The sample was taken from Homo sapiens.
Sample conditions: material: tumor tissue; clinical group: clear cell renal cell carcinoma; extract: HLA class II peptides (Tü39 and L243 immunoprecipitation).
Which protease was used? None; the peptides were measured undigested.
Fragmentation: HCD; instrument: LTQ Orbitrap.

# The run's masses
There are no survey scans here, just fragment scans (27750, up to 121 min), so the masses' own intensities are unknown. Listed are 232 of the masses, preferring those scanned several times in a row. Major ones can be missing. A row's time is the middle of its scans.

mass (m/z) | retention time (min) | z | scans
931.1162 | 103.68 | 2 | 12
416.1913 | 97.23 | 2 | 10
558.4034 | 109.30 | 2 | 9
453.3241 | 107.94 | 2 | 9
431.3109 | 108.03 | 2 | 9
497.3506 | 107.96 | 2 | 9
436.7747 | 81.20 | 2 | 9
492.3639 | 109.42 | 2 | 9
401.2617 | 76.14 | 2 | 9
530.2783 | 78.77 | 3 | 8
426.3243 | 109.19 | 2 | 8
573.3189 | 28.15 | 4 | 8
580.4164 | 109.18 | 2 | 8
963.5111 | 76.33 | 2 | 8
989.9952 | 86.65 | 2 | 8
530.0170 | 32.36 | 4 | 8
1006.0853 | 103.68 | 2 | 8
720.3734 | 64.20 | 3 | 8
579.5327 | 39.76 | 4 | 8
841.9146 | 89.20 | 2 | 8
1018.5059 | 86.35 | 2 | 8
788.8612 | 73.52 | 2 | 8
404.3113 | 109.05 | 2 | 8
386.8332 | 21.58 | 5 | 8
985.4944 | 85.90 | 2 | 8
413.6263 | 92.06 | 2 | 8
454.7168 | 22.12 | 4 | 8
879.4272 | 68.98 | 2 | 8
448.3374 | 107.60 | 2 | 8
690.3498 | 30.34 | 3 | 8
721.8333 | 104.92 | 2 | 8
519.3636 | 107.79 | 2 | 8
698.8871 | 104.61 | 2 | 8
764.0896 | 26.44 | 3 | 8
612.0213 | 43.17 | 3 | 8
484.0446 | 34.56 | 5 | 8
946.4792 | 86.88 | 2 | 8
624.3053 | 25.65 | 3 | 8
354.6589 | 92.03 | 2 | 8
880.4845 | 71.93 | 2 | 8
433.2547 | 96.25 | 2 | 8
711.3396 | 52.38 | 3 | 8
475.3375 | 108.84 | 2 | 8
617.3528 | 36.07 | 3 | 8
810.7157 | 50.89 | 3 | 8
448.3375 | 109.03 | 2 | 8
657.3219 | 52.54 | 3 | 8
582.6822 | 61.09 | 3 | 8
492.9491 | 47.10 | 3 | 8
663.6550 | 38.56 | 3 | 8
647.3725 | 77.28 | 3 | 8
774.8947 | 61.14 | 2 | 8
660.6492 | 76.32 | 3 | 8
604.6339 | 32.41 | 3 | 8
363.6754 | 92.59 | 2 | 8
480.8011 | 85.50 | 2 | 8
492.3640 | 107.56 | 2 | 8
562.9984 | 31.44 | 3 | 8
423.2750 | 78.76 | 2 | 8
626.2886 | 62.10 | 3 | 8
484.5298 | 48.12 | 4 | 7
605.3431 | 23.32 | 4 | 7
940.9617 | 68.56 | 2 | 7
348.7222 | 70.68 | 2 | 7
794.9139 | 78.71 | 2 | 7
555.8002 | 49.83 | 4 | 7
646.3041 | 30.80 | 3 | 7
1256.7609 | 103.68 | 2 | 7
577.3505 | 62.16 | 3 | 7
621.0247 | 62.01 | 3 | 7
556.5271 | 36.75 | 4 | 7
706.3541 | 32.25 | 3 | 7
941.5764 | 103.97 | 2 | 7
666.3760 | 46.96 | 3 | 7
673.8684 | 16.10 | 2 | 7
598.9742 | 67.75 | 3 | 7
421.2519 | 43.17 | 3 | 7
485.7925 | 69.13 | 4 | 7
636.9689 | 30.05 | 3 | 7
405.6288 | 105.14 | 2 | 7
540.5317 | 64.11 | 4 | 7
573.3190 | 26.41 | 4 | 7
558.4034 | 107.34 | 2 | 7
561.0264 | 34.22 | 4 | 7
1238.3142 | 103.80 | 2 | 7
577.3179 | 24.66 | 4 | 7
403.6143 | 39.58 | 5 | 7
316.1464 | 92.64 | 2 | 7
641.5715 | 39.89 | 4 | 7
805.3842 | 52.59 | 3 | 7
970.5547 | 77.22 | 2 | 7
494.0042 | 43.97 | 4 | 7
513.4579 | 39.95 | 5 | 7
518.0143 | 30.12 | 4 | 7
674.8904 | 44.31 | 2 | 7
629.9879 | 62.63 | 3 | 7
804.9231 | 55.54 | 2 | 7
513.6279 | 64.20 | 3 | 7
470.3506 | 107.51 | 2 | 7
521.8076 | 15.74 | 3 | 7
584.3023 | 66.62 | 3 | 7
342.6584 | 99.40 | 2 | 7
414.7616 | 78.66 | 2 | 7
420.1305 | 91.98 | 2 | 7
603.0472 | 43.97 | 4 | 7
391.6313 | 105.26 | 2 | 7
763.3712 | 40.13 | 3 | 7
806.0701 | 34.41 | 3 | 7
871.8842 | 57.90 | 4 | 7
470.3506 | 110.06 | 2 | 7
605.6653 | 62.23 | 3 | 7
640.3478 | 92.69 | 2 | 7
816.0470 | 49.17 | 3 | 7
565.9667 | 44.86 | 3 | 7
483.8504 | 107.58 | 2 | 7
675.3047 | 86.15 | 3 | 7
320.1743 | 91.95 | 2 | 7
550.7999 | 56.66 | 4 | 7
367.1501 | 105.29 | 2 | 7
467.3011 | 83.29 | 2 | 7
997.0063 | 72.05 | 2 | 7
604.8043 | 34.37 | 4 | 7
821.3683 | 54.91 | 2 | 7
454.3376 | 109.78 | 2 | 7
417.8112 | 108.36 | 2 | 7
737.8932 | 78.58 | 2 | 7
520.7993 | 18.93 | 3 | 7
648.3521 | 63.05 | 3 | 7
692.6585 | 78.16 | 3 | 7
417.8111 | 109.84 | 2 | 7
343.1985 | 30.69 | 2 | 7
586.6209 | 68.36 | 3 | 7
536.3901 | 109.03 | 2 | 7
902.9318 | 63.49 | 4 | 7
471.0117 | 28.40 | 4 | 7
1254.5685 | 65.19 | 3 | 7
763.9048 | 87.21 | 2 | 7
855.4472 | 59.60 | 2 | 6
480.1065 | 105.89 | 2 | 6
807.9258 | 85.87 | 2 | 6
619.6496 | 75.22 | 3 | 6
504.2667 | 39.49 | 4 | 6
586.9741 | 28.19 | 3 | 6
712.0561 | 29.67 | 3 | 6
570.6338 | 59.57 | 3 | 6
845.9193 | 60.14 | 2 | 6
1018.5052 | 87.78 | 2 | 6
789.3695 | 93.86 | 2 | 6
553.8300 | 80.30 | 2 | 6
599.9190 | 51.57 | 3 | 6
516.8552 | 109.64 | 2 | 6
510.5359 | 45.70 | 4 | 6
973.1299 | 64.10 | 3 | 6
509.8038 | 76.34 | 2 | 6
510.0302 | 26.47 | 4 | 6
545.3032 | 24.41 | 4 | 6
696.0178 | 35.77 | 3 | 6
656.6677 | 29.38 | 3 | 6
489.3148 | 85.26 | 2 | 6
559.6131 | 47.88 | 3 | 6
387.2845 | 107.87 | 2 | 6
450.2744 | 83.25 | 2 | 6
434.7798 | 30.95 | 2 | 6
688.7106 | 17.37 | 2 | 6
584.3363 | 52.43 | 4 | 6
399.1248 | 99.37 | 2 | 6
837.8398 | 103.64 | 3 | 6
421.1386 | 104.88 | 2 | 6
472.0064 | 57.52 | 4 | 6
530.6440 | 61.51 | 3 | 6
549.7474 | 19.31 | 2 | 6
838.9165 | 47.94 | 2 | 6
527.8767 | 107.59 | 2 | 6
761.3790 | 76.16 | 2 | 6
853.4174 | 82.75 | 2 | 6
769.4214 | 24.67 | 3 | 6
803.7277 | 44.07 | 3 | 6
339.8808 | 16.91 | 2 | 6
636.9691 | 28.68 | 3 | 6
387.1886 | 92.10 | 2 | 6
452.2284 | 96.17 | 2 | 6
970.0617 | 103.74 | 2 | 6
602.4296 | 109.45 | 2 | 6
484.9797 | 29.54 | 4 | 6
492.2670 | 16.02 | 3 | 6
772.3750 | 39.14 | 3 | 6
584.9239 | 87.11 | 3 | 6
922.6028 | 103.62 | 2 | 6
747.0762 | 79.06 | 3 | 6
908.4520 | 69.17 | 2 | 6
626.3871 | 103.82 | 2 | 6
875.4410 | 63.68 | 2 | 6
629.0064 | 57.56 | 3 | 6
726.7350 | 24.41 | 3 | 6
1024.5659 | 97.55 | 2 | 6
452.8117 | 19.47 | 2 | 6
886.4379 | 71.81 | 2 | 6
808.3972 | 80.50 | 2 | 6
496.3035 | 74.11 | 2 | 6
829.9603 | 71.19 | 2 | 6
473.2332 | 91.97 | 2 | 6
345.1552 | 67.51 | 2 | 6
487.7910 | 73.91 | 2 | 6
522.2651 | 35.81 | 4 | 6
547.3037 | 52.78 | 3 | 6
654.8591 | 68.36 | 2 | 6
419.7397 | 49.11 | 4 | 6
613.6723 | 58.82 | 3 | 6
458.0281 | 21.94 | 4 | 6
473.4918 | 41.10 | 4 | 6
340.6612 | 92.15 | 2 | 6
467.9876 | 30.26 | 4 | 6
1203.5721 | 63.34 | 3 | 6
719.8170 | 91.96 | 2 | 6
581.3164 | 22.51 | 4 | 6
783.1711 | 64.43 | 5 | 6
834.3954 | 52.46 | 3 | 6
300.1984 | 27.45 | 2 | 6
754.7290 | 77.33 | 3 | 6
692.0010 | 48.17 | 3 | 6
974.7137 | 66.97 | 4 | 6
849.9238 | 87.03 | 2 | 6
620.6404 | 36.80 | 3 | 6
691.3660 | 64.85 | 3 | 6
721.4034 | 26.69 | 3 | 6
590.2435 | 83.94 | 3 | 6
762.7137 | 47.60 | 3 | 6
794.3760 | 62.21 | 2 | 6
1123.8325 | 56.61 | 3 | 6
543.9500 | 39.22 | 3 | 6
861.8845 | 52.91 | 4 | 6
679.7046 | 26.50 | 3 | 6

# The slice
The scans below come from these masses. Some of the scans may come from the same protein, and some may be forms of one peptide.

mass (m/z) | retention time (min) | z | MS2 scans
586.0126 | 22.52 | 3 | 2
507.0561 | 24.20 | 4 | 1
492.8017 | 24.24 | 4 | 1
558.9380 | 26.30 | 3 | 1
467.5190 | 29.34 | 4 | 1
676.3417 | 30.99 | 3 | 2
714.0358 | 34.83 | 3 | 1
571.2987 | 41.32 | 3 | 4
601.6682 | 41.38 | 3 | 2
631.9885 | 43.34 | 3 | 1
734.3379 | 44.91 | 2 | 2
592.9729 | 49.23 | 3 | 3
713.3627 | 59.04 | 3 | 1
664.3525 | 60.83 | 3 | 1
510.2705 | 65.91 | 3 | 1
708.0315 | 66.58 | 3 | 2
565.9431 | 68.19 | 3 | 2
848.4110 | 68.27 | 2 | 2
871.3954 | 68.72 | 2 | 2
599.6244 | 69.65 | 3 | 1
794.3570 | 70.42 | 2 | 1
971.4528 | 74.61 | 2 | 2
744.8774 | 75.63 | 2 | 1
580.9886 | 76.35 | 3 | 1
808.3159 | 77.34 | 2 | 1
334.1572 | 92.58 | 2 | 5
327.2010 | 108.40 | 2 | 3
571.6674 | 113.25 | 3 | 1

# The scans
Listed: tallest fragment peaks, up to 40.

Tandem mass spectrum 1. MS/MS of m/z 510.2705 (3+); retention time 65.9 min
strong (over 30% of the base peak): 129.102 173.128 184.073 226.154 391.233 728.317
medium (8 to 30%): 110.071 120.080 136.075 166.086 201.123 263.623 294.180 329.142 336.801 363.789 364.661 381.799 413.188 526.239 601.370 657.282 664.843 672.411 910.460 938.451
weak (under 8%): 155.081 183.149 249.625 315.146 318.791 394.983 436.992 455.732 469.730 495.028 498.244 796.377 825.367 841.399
Putative IDs:
1. SLPGFSHMAPLPKF | very likely
Protein: Apolipoprotein F (APOF, Q13790)
Explained peaks: [(166.09, "y1+"), (294.18, "y2+"), (391.23, "y3+"), (601.37, "y5+"), (672.41, "y6+"), (664.84, "y12++"), (201.12, "b2+"), (173.13, "a2+"), (526.24, "int. PGFSH"), (657.28, "int. PGFSHM"), (110.07, "imm. H"), (120.08, "imm. F")]

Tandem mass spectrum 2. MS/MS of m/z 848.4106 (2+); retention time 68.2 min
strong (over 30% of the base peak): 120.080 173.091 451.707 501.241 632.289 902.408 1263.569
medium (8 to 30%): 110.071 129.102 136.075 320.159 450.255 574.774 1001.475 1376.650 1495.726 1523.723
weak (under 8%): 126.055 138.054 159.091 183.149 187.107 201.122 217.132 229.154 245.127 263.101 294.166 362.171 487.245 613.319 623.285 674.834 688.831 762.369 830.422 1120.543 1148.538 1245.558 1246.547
Putative IDs:
1. HRGVYSSDVFDIFPG | near certain
Protein: Ceruloplasmin (CP, P00450)
Explained peaks: [(173.09, "y2+"), (320.16, "y3+"), (1246.55, "y11+"), (294.17, "b2+"), (450.26, "b4+"), (613.32, "b5+"), (902.41, "b8+"), (451.71, "b8++"), (1001.48, "b9+"), (501.24, "b9++"), (1148.54, "b10+"), (574.77, "b10++"), (1263.57, "b11+"), (632.29, "b11++"), (1376.65, "b12+"), (688.83, "b12++"), (1523.72, "b13+"), (762.37, "b13++"), (1245.56, "b11-H2O+"), (623.29, "b11-H2O++"), (1120.54, "a10+"), (1495.73, "a13+"), (217.13, "int. FP-CO"), (245.13, "int. FP"), (263.10, "int. FD"), (362.17, "int. DVF"), (110.07, "imm. H"), (120.08, "imm. F"), (136.08, "imm. Y")]

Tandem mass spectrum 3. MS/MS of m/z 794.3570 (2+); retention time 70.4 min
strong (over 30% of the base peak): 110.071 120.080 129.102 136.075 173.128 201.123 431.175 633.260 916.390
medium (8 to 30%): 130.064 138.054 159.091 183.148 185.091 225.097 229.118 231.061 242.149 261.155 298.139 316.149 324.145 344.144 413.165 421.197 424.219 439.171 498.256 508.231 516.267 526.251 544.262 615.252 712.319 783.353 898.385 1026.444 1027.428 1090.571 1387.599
Putative IDs:
1. SLDDLQPWHSFGAD | very likely
Protein: Amyloid-beta precursor protein (APP, P05067)
Explained peaks: [(633.26, "y6+"), (916.39, "y8+"), (201.12, "b2+"), (316.15, "b3+"), (431.18, "b4+"), (544.26, "b5+"), (615.25, "y6-H2O+"), (898.39, "y8-H2O+"), (1026.44, "y9-H2O+"), (1027.43, "y9-NH3+"), (298.14, "b3-H2O+"), (413.17, "b4-H2O+"), (526.25, "b5-H2O+"), (173.13, "a2+"), (516.27, "a5+"), (225.10, "int. HS"), (229.12, "int. LD"), (231.06, "int. DD"), (242.15, "int. LQ"), (324.15, "int. WH"), (344.14, "int. LDD"), (421.20, "int. PWH"), (508.23, "int. PWHS"), (712.32, "int. PWHSFG"), (110.07, "imm. H"), (120.08, "imm. F"), (159.09, "imm. W")]

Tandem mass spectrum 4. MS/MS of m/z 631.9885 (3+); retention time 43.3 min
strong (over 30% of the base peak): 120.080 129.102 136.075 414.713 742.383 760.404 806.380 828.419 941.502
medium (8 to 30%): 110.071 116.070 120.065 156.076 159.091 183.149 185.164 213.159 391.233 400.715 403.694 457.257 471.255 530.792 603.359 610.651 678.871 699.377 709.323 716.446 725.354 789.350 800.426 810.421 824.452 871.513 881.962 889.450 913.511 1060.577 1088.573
Putative IDs:
1. (ac)-SGKDRIEIFPSRM(ox)AQT | very likely
Protein: V-type proton ATPase subunit D (ATP6V1D, Q9Y5K8)
Explained peaks: [(120.07, "y1+"), (709.32, "y6+"), (806.38, "y7+"), (403.69, "y7++"), (699.38, "b6+"), (828.42, "b7+"), (414.71, "b7++"), (941.50, "b8+"), (471.26, "b8++"), (1088.57, "b9+"), (742.38, "y7-CH4SO+"), (789.35, "y7-NH3+"), (889.45, "y8-CH4SO+"), (800.43, "a7+"), (913.51, "a8+"), (1060.58, "a9+"), (610.65, "precursor-CH4SO+++"), (120.08, "imm. F")]

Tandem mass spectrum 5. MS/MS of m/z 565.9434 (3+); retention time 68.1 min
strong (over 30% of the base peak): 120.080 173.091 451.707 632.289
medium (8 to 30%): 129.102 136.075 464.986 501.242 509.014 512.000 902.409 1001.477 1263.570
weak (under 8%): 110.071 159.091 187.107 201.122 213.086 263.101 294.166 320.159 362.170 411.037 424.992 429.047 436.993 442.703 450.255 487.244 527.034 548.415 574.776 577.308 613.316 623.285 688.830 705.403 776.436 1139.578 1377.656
Same neutral mass as scan 2, in a different charge state and at about the same time. Shared peaks include scan 2's b9+, b9++, b10++, b11+, b11++, b12++, y2+ and y3+.
Putative IDs:
1. HRGVYSSDVFDIFPG | near certain
Protein: Ceruloplasmin (CP, P00450)
Explained peaks: [(173.09, "y2+"), (320.16, "y3+"), (294.17, "b2+"), (450.26, "b4+"), (613.32, "b5+"), (902.41, "b8+"), (451.71, "b8++"), (1001.48, "b9+"), (501.24, "b9++"), (574.78, "b10++"), (1263.57, "b11+"), (632.29, "b11++"), (688.83, "b12++"), (442.70, "b8-H2O++"), (623.29, "b11-H2O++"), (263.10, "int. FD"), (362.17, "int. DVF"), (110.07, "imm. H"), (120.08, "imm. F"), (136.08, "imm. Y")]

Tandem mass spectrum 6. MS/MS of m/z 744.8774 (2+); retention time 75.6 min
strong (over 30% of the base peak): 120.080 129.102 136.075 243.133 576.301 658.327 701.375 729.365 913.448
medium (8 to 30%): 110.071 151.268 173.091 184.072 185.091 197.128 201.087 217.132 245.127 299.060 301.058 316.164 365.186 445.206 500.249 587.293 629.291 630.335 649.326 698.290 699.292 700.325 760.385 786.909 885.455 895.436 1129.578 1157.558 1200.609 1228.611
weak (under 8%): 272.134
Putative IDs:
1. DRAPFAAPSPFAEL | near certain
Protein: Thymidine phosphorylase (TYMP, P19971)
Explained peaks: [(576.30, "y5+"), (760.39, "y7+"), (272.13, "b2+"), (587.29, "b5+"), (658.33, "b6+"), (729.37, "b7+"), (365.19, "b7++"), (913.45, "b9+"), (1157.56, "b11+"), (1228.61, "b12+"), (243.13, "y2-H2O+"), (895.44, "b9-H2O+"), (630.34, "a6+"), (701.38, "a7+"), (885.46, "a9+"), (1129.58, "a11+"), (1200.61, "a12+"), (173.09, "int. AE-CO"), (185.09, "int. PS"), (201.09, "int. AE"), (217.13, "int. PF-CO"), (245.13, "int. PF"), (316.16, "int. APF"), (445.21, "int. PFAE"), (500.25, "int. PSPFA"), (629.29, "int. PSPFAE"), (120.08, "imm. F")]

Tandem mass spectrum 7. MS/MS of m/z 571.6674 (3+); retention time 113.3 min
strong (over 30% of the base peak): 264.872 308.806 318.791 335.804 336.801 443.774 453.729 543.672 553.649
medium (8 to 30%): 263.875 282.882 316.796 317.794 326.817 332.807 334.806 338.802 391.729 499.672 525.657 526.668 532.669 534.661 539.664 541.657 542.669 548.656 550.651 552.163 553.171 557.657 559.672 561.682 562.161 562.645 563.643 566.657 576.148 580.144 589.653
Putative IDs: no confident match

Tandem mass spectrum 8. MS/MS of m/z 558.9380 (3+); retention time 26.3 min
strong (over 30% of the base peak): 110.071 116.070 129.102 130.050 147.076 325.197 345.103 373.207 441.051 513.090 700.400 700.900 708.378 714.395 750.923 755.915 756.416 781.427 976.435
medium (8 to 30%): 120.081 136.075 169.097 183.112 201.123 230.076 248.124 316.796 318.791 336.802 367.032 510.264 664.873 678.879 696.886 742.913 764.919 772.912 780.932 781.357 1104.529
Putative IDs:
1. LDDNIKTYSDHPEK | very likely
Protein: Ceruloplasmin (CP, P00450)
Explained peaks: [(373.21, "y3+"), (510.26, "y4+"), (976.44, "y8+"), (1104.53, "y9+"), (781.36, "y13++"), (129.10, "y1-H2O+"), (201.12, "a2+"), (110.07, "imm. H"), (136.08, "imm. Y")]

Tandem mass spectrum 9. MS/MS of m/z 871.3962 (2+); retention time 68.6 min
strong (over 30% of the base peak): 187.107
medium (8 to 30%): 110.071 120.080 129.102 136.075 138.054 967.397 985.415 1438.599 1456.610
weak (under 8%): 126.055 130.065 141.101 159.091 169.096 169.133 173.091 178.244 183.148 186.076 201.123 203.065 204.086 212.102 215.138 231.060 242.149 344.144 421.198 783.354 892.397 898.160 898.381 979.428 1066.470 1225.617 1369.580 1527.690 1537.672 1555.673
Putative IDs:
1. DDLQPWHSFGADSVPA | very likely
Protein: Amyloid-beta precursor protein (APP, P05067)
Explained peaks: [(187.11, "y2+"), (231.06, "b2+"), (344.14, "b3+"), (892.40, "b7+"), (979.43, "b8+"), (1369.58, "b12+"), (1456.61, "b13+"), (1555.67, "b14+"), (169.10, "y2-H2O+"), (1438.60, "b13-H2O+"), (1537.67, "b14-H2O+"), (203.07, "a2+"), (1527.69, "a14+"), (242.15, "int. LQ"), (421.20, "int. PWH"), (110.07, "imm. H"), (120.08, "imm. F"), (159.09, "imm. W")]

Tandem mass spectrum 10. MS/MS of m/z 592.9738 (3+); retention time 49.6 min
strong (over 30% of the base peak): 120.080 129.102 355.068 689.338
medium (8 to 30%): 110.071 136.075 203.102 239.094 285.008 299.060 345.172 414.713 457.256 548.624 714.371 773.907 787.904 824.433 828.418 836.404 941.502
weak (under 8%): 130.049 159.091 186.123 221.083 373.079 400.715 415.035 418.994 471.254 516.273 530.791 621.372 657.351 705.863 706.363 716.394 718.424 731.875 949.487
Against scan 4, this peptide measures about 117.04 Da lighter. The peaks in common include scan 4's b7+, b7++, b8+ and b8++. Moved by the same mass, divided by the ion's charge: that scan's y7+ to 689.34 (y6+ here), y7++ to 345.17 (y6++ here).
Putative IDs:
1. (ac)-SGKDRIEIFPSRMAQ | very likely
Protein: V-type proton ATPase subunit D (ATP6V1D, Q9Y5K8)
Explained peaks: [(689.34, "y6+"), (345.17, "y6++"), (836.40, "y7+"), (949.49, "y8+"), (731.88, "y12++"), (824.43, "y14++"), (130.05, "b1+"), (828.42, "b7+"), (414.71, "b7++"), (941.50, "b8+"), (471.25, "b8++"), (706.36, "b12-NH3++"), (120.08, "imm. F")]

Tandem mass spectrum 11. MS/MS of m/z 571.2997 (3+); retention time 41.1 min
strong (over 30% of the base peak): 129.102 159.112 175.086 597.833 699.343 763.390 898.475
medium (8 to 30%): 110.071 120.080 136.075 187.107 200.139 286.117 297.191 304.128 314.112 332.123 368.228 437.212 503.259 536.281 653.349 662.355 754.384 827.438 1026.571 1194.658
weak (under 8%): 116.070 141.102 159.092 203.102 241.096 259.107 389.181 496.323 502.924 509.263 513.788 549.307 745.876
Putative IDs:
1. PPGARGPPGAVGSPGVNGAP | long shot
Explained peaks: [(116.07, "y1+"), (187.11, "y2+"), (763.39, "b18++"), (754.38, "b18-H2O++")]

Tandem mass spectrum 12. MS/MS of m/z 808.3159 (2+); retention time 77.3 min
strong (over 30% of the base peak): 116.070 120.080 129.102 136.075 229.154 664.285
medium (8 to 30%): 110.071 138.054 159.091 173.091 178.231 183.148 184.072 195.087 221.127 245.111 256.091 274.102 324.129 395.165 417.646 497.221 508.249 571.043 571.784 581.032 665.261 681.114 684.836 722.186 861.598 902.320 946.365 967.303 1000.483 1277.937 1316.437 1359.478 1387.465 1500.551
Putative IDs: unassigned

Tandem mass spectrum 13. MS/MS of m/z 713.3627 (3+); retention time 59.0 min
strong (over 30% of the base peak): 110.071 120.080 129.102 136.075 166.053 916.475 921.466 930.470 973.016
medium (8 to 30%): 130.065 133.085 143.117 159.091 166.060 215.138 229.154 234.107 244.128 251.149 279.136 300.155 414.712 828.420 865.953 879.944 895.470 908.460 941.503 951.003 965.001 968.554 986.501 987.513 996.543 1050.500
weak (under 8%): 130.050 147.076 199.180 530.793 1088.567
Against scan 4, the neutral mass is about 244.12 Da heavier. Recurring here: that scan's b7+, b7++, b8+ and b9+. Shifted by that mass: scan 4's y7+ to 1050.50 (y9+ here).
Putative IDs:
1. (ac)-SGKDRIEIFPSRMAQTIM(ox) | very likely
Protein: V-type proton ATPase subunit D (ATP6V1D, Q9Y5K8)
Explained peaks: [(166.05, "y1+"), (279.14, "y2+"), (1050.50, "y9+"), (130.05, "b1+"), (828.42, "b7+"), (414.71, "b7++"), (941.50, "b8+"), (1088.57, "b9+"), (879.94, "b15++"), (930.47, "b16++"), (215.14, "y2-CH4SO+"), (986.50, "y9-CH4SO+"), (921.47, "b16-H2O++"), (120.08, "imm. F")]

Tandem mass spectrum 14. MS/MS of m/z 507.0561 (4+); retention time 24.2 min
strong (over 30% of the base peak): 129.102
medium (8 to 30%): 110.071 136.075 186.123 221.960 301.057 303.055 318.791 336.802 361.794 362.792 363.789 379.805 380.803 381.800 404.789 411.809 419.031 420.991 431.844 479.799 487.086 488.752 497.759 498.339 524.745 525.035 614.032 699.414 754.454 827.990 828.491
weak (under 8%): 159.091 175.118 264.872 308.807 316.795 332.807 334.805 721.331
Putative IDs:
1. GKGKFAIRPDKKSNPIIR | very likely
Protein: NADH-cytochrome b5 reductase 3 (CYB5R3, P00387)
Explained peaks: [(175.12, "y1+"), (498.34, "y4+"), (699.41, "y6+"), (754.45, "y13++"), (827.99, "y14++"), (614.03, "y16+++"), (186.12, "b2+"), (828.49, "y14++ M+1")]

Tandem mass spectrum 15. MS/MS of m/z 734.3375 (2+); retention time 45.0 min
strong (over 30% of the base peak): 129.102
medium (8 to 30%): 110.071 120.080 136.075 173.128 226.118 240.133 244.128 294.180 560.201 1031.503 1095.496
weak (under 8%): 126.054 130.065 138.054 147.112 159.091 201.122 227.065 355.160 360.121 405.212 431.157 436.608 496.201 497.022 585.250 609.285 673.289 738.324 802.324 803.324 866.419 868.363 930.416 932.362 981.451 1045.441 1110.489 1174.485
Putative IDs:
1. (ac)-SDKPDM(ox)AEIEKF | near certain
Protein: Thymosin beta-4 (TMSB4X, P62328)
Explained peaks: [(294.18, "y2+"), (1095.50, "y9+"), (585.25, "b5+"), (803.32, "b7+"), (932.36, "b8+"), (1045.44, "b9+"), (1174.49, "b10+"), (405.21, "y3-H2O+"), (1031.50, "y9-CH4SO+"), (227.07, "b2-H2O+"), (355.16, "b3-H2O+"), (868.36, "b8-CH4SO+"), (981.45, "b9-CH4SO+"), (1110.49, "b10-CH4SO+"), (120.08, "imm. F")]

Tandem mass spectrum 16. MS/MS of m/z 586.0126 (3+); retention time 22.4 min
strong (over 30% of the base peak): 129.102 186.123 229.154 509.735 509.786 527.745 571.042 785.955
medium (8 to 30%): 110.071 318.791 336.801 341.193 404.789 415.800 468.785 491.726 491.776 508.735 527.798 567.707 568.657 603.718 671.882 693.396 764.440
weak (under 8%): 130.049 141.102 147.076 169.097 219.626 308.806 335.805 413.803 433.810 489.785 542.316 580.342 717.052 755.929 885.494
Relative to scan 14, this peptide measures about 269.18 Da lighter. Recurring here: scan 14's b2+. Moved by the same mass, divided by the ion's charge: that scan's y4+ to 229.15 (y2+ here), y14++ to 693.40 (y12++ here).
Putative IDs:
1. GKGKFAIRPDKKSNPI | very likely
Protein: NADH-cytochrome b5 reductase 3 (CYB5R3, P00387)
Explained peaks: [(229.15, "y2+"), (527.80, "y9++"), (693.40, "y12++"), (785.96, "y14++"), (186.12, "b2+"), (764.44, "b14++"), (169.10, "b2-NH3+"), (755.93, "b14-NH3++")]

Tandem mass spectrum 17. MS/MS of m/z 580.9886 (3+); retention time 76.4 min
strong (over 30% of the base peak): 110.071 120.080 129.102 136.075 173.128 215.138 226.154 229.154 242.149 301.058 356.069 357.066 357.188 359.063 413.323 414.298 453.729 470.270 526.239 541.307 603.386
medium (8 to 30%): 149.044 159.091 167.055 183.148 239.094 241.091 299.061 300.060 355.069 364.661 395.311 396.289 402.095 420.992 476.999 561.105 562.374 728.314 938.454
Putative IDs:
1. PGFSHMAPLPKFLVSL | toss-up
Protein: Apolipoprotein F (APOF, Q13790), if the peptide is right
Explained peaks: [(526.24, "b5+"), (728.31, "b7+"), (364.66, "b7++"), (938.45, "b9+"), (110.07, "imm. H"), (120.08, "imm. F")]

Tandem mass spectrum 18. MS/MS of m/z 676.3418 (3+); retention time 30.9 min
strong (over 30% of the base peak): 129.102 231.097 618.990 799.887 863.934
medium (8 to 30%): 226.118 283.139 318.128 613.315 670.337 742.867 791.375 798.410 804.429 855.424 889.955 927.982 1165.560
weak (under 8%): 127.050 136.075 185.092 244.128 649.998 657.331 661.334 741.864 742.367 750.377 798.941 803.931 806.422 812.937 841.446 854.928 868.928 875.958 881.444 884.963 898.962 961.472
Putative IDs:
1. GDKKNYRGFYNRPLSPD | near certain
Protein: Receptor-type tyrosine-protein phosphatase F (PTPRF, P10586)
Explained peaks: [(231.10, "y2+"), (318.13, "y3+"), (798.41, "y7+"), (961.47, "y8+"), (1165.56, "y10+"), (661.33, "y11++"), (742.87, "y12++"), (799.89, "y13++"), (863.93, "y14++"), (927.98, "y15++"), (618.99, "y15+++"), (657.33, "y16+++"), (750.38, "b12++"), (898.96, "b15++"), (791.38, "y13-NH3++"), (854.93, "y14-H2O++"), (855.42, "y14-NH3++"), (283.14, "b3-H2O+"), (741.86, "b12-NH3++"), (889.96, "b15-H2O++"), (670.34, "precursor-H2O+++"), (185.09, "int. SP"), (244.13, "int. DK"), (136.08, "imm. Y"), (742.37, "b12-NH3++ M+1")]

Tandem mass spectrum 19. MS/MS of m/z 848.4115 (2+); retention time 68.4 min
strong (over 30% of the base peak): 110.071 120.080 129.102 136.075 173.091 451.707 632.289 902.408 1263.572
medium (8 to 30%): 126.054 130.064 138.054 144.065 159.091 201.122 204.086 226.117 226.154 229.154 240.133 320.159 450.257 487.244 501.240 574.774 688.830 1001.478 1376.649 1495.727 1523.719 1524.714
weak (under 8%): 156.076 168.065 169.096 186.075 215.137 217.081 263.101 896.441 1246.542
Same neutral mass as scan 5, at another charge and at about the same time. Recurring here: scan 5's b9+, b9++, b10++, b11+, b11++, b12++, y2+ and y3+.
Putative IDs:
1. HRGVYSSDVFDIFPG | near certain
Protein: Ceruloplasmin (CP, P00450)
Explained peaks: [(173.09, "y2+"), (320.16, "y3+"), (450.26, "b4+"), (902.41, "b8+"), (451.71, "b8++"), (1001.48, "b9+"), (501.24, "b9++"), (574.77, "b10++"), (1263.57, "b11+"), (632.29, "b11++"), (1376.65, "b12+"), (688.83, "b12++"), (1523.72, "b13+"), (1495.73, "a13+"), (263.10, "int. FD"), (110.07, "imm. H"), (120.08, "imm. F"), (136.08, "imm. Y"), (1524.71, "b13+ M+1")]

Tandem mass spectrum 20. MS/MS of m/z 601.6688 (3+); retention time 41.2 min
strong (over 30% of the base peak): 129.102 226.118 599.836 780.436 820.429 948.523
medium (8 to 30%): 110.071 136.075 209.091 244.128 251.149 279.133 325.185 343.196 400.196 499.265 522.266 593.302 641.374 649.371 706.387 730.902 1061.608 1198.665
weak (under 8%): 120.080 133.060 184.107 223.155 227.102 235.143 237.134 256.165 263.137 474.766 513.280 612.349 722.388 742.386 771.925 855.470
Putative IDs:
1. DKVYVHLKNLASRPY | near certain
Protein: Ceruloplasmin (CP, P00450)
Explained peaks: [(279.13, "y2+"), (522.27, "y4+"), (593.30, "y5+"), (706.39, "y6+"), (820.43, "y7+"), (948.52, "y8+"), (474.77, "y8++"), (1061.61, "y9+"), (1198.67, "y10+"), (599.84, "y10++"), (649.37, "y11++"), (730.90, "y12++"), (780.44, "y13++"), (244.13, "b2+"), (343.20, "b3+"), (742.39, "b6+"), (855.47, "b7+"), (641.37, "b11++"), (722.39, "y12-NH3++"), (771.93, "y13-NH3++"), (226.12, "b2-H2O+"), (227.10, "b2-NH3+"), (325.19, "b3-H2O+"), (223.16, "int. HL-CO"), (235.14, "int. VY-CO"), (237.13, "int. VH"), (251.15, "int. HL"), (263.14, "int. VY"), (400.20, "int. YVH"), (499.27, "int. VYVH"), (513.28, "int. YVHL"), (110.07, "imm. H"), (136.08, "imm. Y")]

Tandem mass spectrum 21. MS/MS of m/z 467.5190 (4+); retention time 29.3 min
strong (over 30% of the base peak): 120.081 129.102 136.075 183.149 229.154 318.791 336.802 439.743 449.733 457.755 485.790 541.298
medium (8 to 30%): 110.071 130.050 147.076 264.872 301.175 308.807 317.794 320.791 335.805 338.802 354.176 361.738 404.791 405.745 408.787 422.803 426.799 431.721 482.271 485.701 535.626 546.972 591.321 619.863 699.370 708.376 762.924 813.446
Putative IDs:
1. (pyro)-QGKGKFAIRPDKKSNPI | very likely
Protein: NADH-cytochrome b5 reductase 3 (CYB5R3, P00387)
Explained peaks: [(229.15, "y2+"), (619.86, "y11++"), (354.18, "b4+"), (482.27, "b5+"), (591.32, "b11++"), (546.97, "b15+++"), (541.30, "y5-NH3+"), (120.08, "imm. F")]

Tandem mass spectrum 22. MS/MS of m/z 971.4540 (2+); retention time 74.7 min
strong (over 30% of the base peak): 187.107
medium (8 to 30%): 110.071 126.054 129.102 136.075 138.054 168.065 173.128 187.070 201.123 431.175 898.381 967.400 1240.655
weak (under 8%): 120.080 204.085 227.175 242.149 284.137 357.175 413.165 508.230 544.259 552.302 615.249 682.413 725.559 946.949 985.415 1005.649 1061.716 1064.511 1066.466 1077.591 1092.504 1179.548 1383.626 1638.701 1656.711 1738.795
Compared with scan 9, this peptide measures about 200.12 Da heavier. Shared peaks include that scan's y2+. Moved by the same mass: that scan's b2+ to 431.18 (b4+ here), b3+ to 544.26 (b5+ here), b7+ to 1092.50 (b9+ here), b8+ to 1179.55 (b10+ here), b13+ to 1656.71 (b15+ here).
Putative IDs:
1. SLDDLQPWHSFGADSVPA | very likely
Protein: Amyloid-beta precursor protein (APP, P05067)
Explained peaks: [(187.11, "y2+"), (201.12, "b2+"), (431.18, "b4+"), (544.26, "b5+"), (1092.50, "b9+"), (1179.55, "b10+"), (1383.63, "b12+"), (1656.71, "b15+"), (413.17, "b4-H2O+"), (1638.70, "b15-H2O+"), (173.13, "a2+"), (1064.51, "a9+"), (187.07, "int. AD"), (242.15, "int. LQ"), (284.14, "int. PW"), (357.18, "int. DLQ"), (508.23, "int. PWHS"), (110.07, "imm. H"), (120.08, "imm. F")]

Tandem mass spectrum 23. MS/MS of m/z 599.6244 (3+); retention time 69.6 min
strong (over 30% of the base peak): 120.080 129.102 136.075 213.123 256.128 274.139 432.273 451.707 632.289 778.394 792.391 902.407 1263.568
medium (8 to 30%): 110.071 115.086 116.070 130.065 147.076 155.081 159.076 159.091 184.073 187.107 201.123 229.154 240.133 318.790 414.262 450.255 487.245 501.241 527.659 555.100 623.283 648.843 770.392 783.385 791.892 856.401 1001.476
Relative to scan 19, the neutral mass is about 101.04 Da heavier. Shared peaks include scan 19's b4+, b8+, b8++, b9+, b9++, b11+ and b11++. Shifted by that mass: that scan's y2+ to 274.14 (y3+ here).
Putative IDs:
1. HRGVYSSDVFDIFPGT | very likely
Protein: Ceruloplasmin (CP, P00450)
Explained peaks: [(274.14, "y3+"), (450.26, "b4+"), (902.41, "b8+"), (451.71, "b8++"), (1001.48, "b9+"), (501.24, "b9++"), (1263.57, "b11+"), (632.29, "b11++"), (159.08, "y2-H2O+"), (256.13, "y3-H2O+"), (623.28, "b11-H2O++"), (155.08, "int. PG"), (110.07, "imm. H"), (120.08, "imm. F"), (136.08, "imm. Y")]

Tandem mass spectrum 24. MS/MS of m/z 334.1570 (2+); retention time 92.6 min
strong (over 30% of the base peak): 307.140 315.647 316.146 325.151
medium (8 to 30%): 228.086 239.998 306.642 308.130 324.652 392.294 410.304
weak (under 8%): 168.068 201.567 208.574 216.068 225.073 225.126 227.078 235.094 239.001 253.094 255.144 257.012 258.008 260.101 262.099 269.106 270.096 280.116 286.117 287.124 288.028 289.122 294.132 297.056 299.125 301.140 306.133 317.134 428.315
Putative IDs: unknown

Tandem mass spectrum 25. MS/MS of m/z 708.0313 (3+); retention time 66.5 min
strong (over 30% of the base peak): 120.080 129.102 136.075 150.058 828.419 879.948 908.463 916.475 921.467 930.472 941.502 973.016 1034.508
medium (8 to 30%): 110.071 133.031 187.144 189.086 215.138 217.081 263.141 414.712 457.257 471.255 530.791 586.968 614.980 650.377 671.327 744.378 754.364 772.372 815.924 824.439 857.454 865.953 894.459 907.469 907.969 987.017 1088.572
Compared with scan 13, the neutral mass is about 15.99 Da lighter. Recurring here: scan 13's b7+, b7++, b8+, b9+, b15++ and b16++. Moved by the same mass: that scan's y1+ to 150.06, y2+ to 263.14, y9+ to 1034.51.
Putative IDs:
1. (ac)-SGKDRIEIFPSRMAQTIM | very likely
Protein: V-type proton ATPase subunit D (ATP6V1D, Q9Y5K8)
Explained peaks: [(150.06, "y1+"), (263.14, "y2+"), (1034.51, "y9+"), (828.42, "b7+"), (414.71, "b7++"), (941.50, "b8+"), (471.26, "b8++"), (1088.57, "b9+"), (815.92, "b14++"), (879.95, "b15++"), (930.47, "b16++"), (987.02, "b17++"), (921.47, "b16-H2O++"), (187.14, "int. TI-CO"), (215.14, "int. TI"), (671.33, "int. PSRMAQ"), (120.08, "imm. F")]

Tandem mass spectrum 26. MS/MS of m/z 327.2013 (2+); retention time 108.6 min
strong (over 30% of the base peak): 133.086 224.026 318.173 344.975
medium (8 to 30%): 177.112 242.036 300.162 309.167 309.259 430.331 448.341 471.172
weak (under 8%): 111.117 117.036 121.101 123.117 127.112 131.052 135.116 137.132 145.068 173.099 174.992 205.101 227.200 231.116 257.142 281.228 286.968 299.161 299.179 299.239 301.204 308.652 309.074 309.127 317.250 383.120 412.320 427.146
Putative IDs: none found

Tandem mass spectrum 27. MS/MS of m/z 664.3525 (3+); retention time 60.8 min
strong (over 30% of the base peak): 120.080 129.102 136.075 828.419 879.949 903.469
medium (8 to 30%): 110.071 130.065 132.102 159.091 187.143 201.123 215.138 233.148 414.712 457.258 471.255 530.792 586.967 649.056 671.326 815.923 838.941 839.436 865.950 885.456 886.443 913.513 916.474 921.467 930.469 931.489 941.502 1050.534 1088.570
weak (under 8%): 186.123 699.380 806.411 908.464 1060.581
Relative to scan 25, the neutral mass is about 131.04 Da lighter. Shared peaks include that scan's b7+, b7++, b8+, b8++, b9+, b14++, b15++ and b16++. Shifted by that mass: that scan's y2+ to 132.10 (y1+ here), y9+ to 903.47 (y8+ here).
Putative IDs:
1. (ac)-SGKDRIEIFPSRMAQTI | near certain
Protein: V-type proton ATPase subunit D (ATP6V1D, Q9Y5K8)
Explained peaks: [(132.10, "y1+"), (233.15, "y2+"), (806.41, "y7+"), (903.47, "y8+"), (1050.53, "y9+"), (838.94, "y14++"), (699.38, "b6+"), (828.42, "b7+"), (414.71, "b7++"), (941.50, "b8+"), (471.26, "b8++"), (1088.57, "b9+"), (815.92, "b14++"), (879.95, "b15++"), (930.47, "b16++"), (215.14, "y2-H2O+"), (885.46, "y8-H2O+"), (886.44, "y8-NH3+"), (921.47, "b16-H2O++"), (913.51, "a8+"), (1060.58, "a9+"), (186.12, "int. GK"), (671.33, "int. PSRMAQ"), (120.08, "imm. F"), (839.44, "y14++ M+1")]

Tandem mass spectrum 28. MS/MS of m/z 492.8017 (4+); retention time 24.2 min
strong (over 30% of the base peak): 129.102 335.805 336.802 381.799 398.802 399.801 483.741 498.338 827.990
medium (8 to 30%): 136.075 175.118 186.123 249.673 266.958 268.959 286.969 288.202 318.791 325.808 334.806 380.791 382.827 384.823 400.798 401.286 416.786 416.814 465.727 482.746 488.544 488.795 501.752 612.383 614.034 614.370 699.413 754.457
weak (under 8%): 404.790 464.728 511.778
Compared with scan 14, the neutral mass is about 57.02 Da lighter. The peaks in common include scan 14's y1+, y4+, y6+, y13++, y14++ and y16+++.
Putative IDs:
1. KGKFAIRPDKKSNPIIR | near certain
Protein: NADH-cytochrome b5 reductase 3 (CYB5R3, P00387)
Explained peaks: [(175.12, "y1+"), (288.20, "y2+"), (401.29, "y3+"), (498.34, "y4+"), (249.67, "y4++"), (612.38, "y5+"), (699.41, "y6+"), (754.46, "y13++"), (827.99, "y14++"), (614.03, "y16+++"), (186.12, "b2+"), (488.54, "precursor-NH3++++"), (488.80, "precursor-NH3++++ M+1"), (614.37, "y16+++ M+1")]

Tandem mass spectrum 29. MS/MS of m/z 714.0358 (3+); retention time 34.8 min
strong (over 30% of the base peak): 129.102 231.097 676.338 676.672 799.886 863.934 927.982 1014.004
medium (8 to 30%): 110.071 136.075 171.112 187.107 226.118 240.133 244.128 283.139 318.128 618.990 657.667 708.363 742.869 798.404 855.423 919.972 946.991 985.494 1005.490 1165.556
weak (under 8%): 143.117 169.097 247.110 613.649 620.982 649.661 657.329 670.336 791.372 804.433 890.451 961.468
Relative to scan 18, the neutral mass is about 113.08 Da heavier. Recurring here: that scan's y8+, y10+, y12++, y13++, y14++, y15++, y15+++ and y16+++.
Putative IDs:
1. LGDKKNYRGFYNRPLSPD | near certain
Protein: Receptor-type tyrosine-protein phosphatase F (PTPRF, P10586)
Explained peaks: [(231.10, "y2+"), (318.13, "y3+"), (798.40, "y7+"), (961.47, "y8+"), (1165.56, "y10+"), (742.87, "y12++"), (799.89, "y13++"), (863.93, "y14++"), (927.98, "y15++"), (618.99, "y15+++"), (985.49, "y16++"), (657.33, "y16+++"), (1014.00, "y17++"), (676.34, "y17+++"), (171.11, "b2+"), (791.37, "y13-NH3++"), (855.42, "y14-NH3++"), (1005.49, "y17-NH3++"), (946.99, "b16-NH3++"), (143.12, "a2+"), (708.36, "precursor-NH3+++"), (244.13, "int. DK"), (136.08, "imm. Y"), (657.67, "y16+++ M+1"), (676.67, "y17+++ M+1")]

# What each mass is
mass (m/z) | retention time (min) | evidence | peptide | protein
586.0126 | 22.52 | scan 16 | GKGKFAIRPDKKSNPI | CYB5R3
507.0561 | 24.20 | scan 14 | GKGKFAIRPDKKSNPIIR | CYB5R3
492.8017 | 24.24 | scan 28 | KGKFAIRPDKKSNPIIR | CYB5R3
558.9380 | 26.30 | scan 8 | LDDNIKTYSDHPEK | CP
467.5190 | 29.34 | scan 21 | (pyro)-QGKGKFAIRPDKKSNPI | CYB5R3
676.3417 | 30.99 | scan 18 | GDKKNYRGFYNRPLSPD | PTPRF
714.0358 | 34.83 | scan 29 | LGDKKNYRGFYNRPLSPD | PTPRF
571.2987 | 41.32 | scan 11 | PPGARGPPGAVGSPGVNGAP (only a guess) | -
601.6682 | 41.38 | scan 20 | DKVYVHLKNLASRPY | CP
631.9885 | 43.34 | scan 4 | (ac)-SGKDRIEIFPSRM(ox)AQT | ATP6V1D
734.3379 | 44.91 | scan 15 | (ac)-SDKPDM(ox)AEIEKF | TMSB4X
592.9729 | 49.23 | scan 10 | (ac)-SGKDRIEIFPSRMAQ | ATP6V1D
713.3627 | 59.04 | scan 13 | (ac)-SGKDRIEIFPSRMAQTIM(ox) | ATP6V1D
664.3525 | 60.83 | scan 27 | (ac)-SGKDRIEIFPSRMAQTI | ATP6V1D
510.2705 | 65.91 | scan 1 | SLPGFSHMAPLPKF | APOF
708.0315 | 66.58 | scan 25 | (ac)-SGKDRIEIFPSRMAQTIM | ATP6V1D
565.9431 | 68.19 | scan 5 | HRGVYSSDVFDIFPG | CP
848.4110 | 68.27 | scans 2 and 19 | HRGVYSSDVFDIFPG | CP
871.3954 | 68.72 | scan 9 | DDLQPWHSFGADSVPA | APP
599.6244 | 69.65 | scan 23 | HRGVYSSDVFDIFPGT | CP
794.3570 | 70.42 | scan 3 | SLDDLQPWHSFGAD | APP
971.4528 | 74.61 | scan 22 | SLDDLQPWHSFGADSVPA | APP
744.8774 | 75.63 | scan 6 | DRAPFAAPSPFAEL | TYMP
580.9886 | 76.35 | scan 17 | PGFSHMAPLPKFLVSL (uncertain) | APOF, if the peptide is right
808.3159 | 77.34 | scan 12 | unassigned | -
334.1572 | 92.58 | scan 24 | unassigned | -
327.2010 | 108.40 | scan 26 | unassigned | -
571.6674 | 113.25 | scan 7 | unassigned | -

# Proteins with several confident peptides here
- Scans 2, 5, 8, 19, 20 and 23: 4 peptides of Ceruloplasmin (CP, P00450). These scans cover residues 103-117, 931-944 and 1007-1022 of its 1065 residues.
- Scans 3, 9 and 22: 3 peptides of Amyloid-beta precursor protein (APP, P05067). These scans cover residues 614-631 of its 770 residues.
- Scans 4, 10, 13, 25 and 27: 4 peptides of V-type proton ATPase subunit D (ATP6V1D, Q9Y5K8). These scans cover residues 2-19 of its 247 residues.
- Scans 14, 16, 21 and 28: 4 peptides of NADH-cytochrome b5 reductase 3 (CYB5R3, P00387). These scans cover residues 152-170 of its 301 residues.
- Scans 18 and 29: 2 peptides of Receptor-type tyrosine-protein phosphatase F (PTPRF, P10586). These scans cover residues 1200-1217 of its 1907 residues.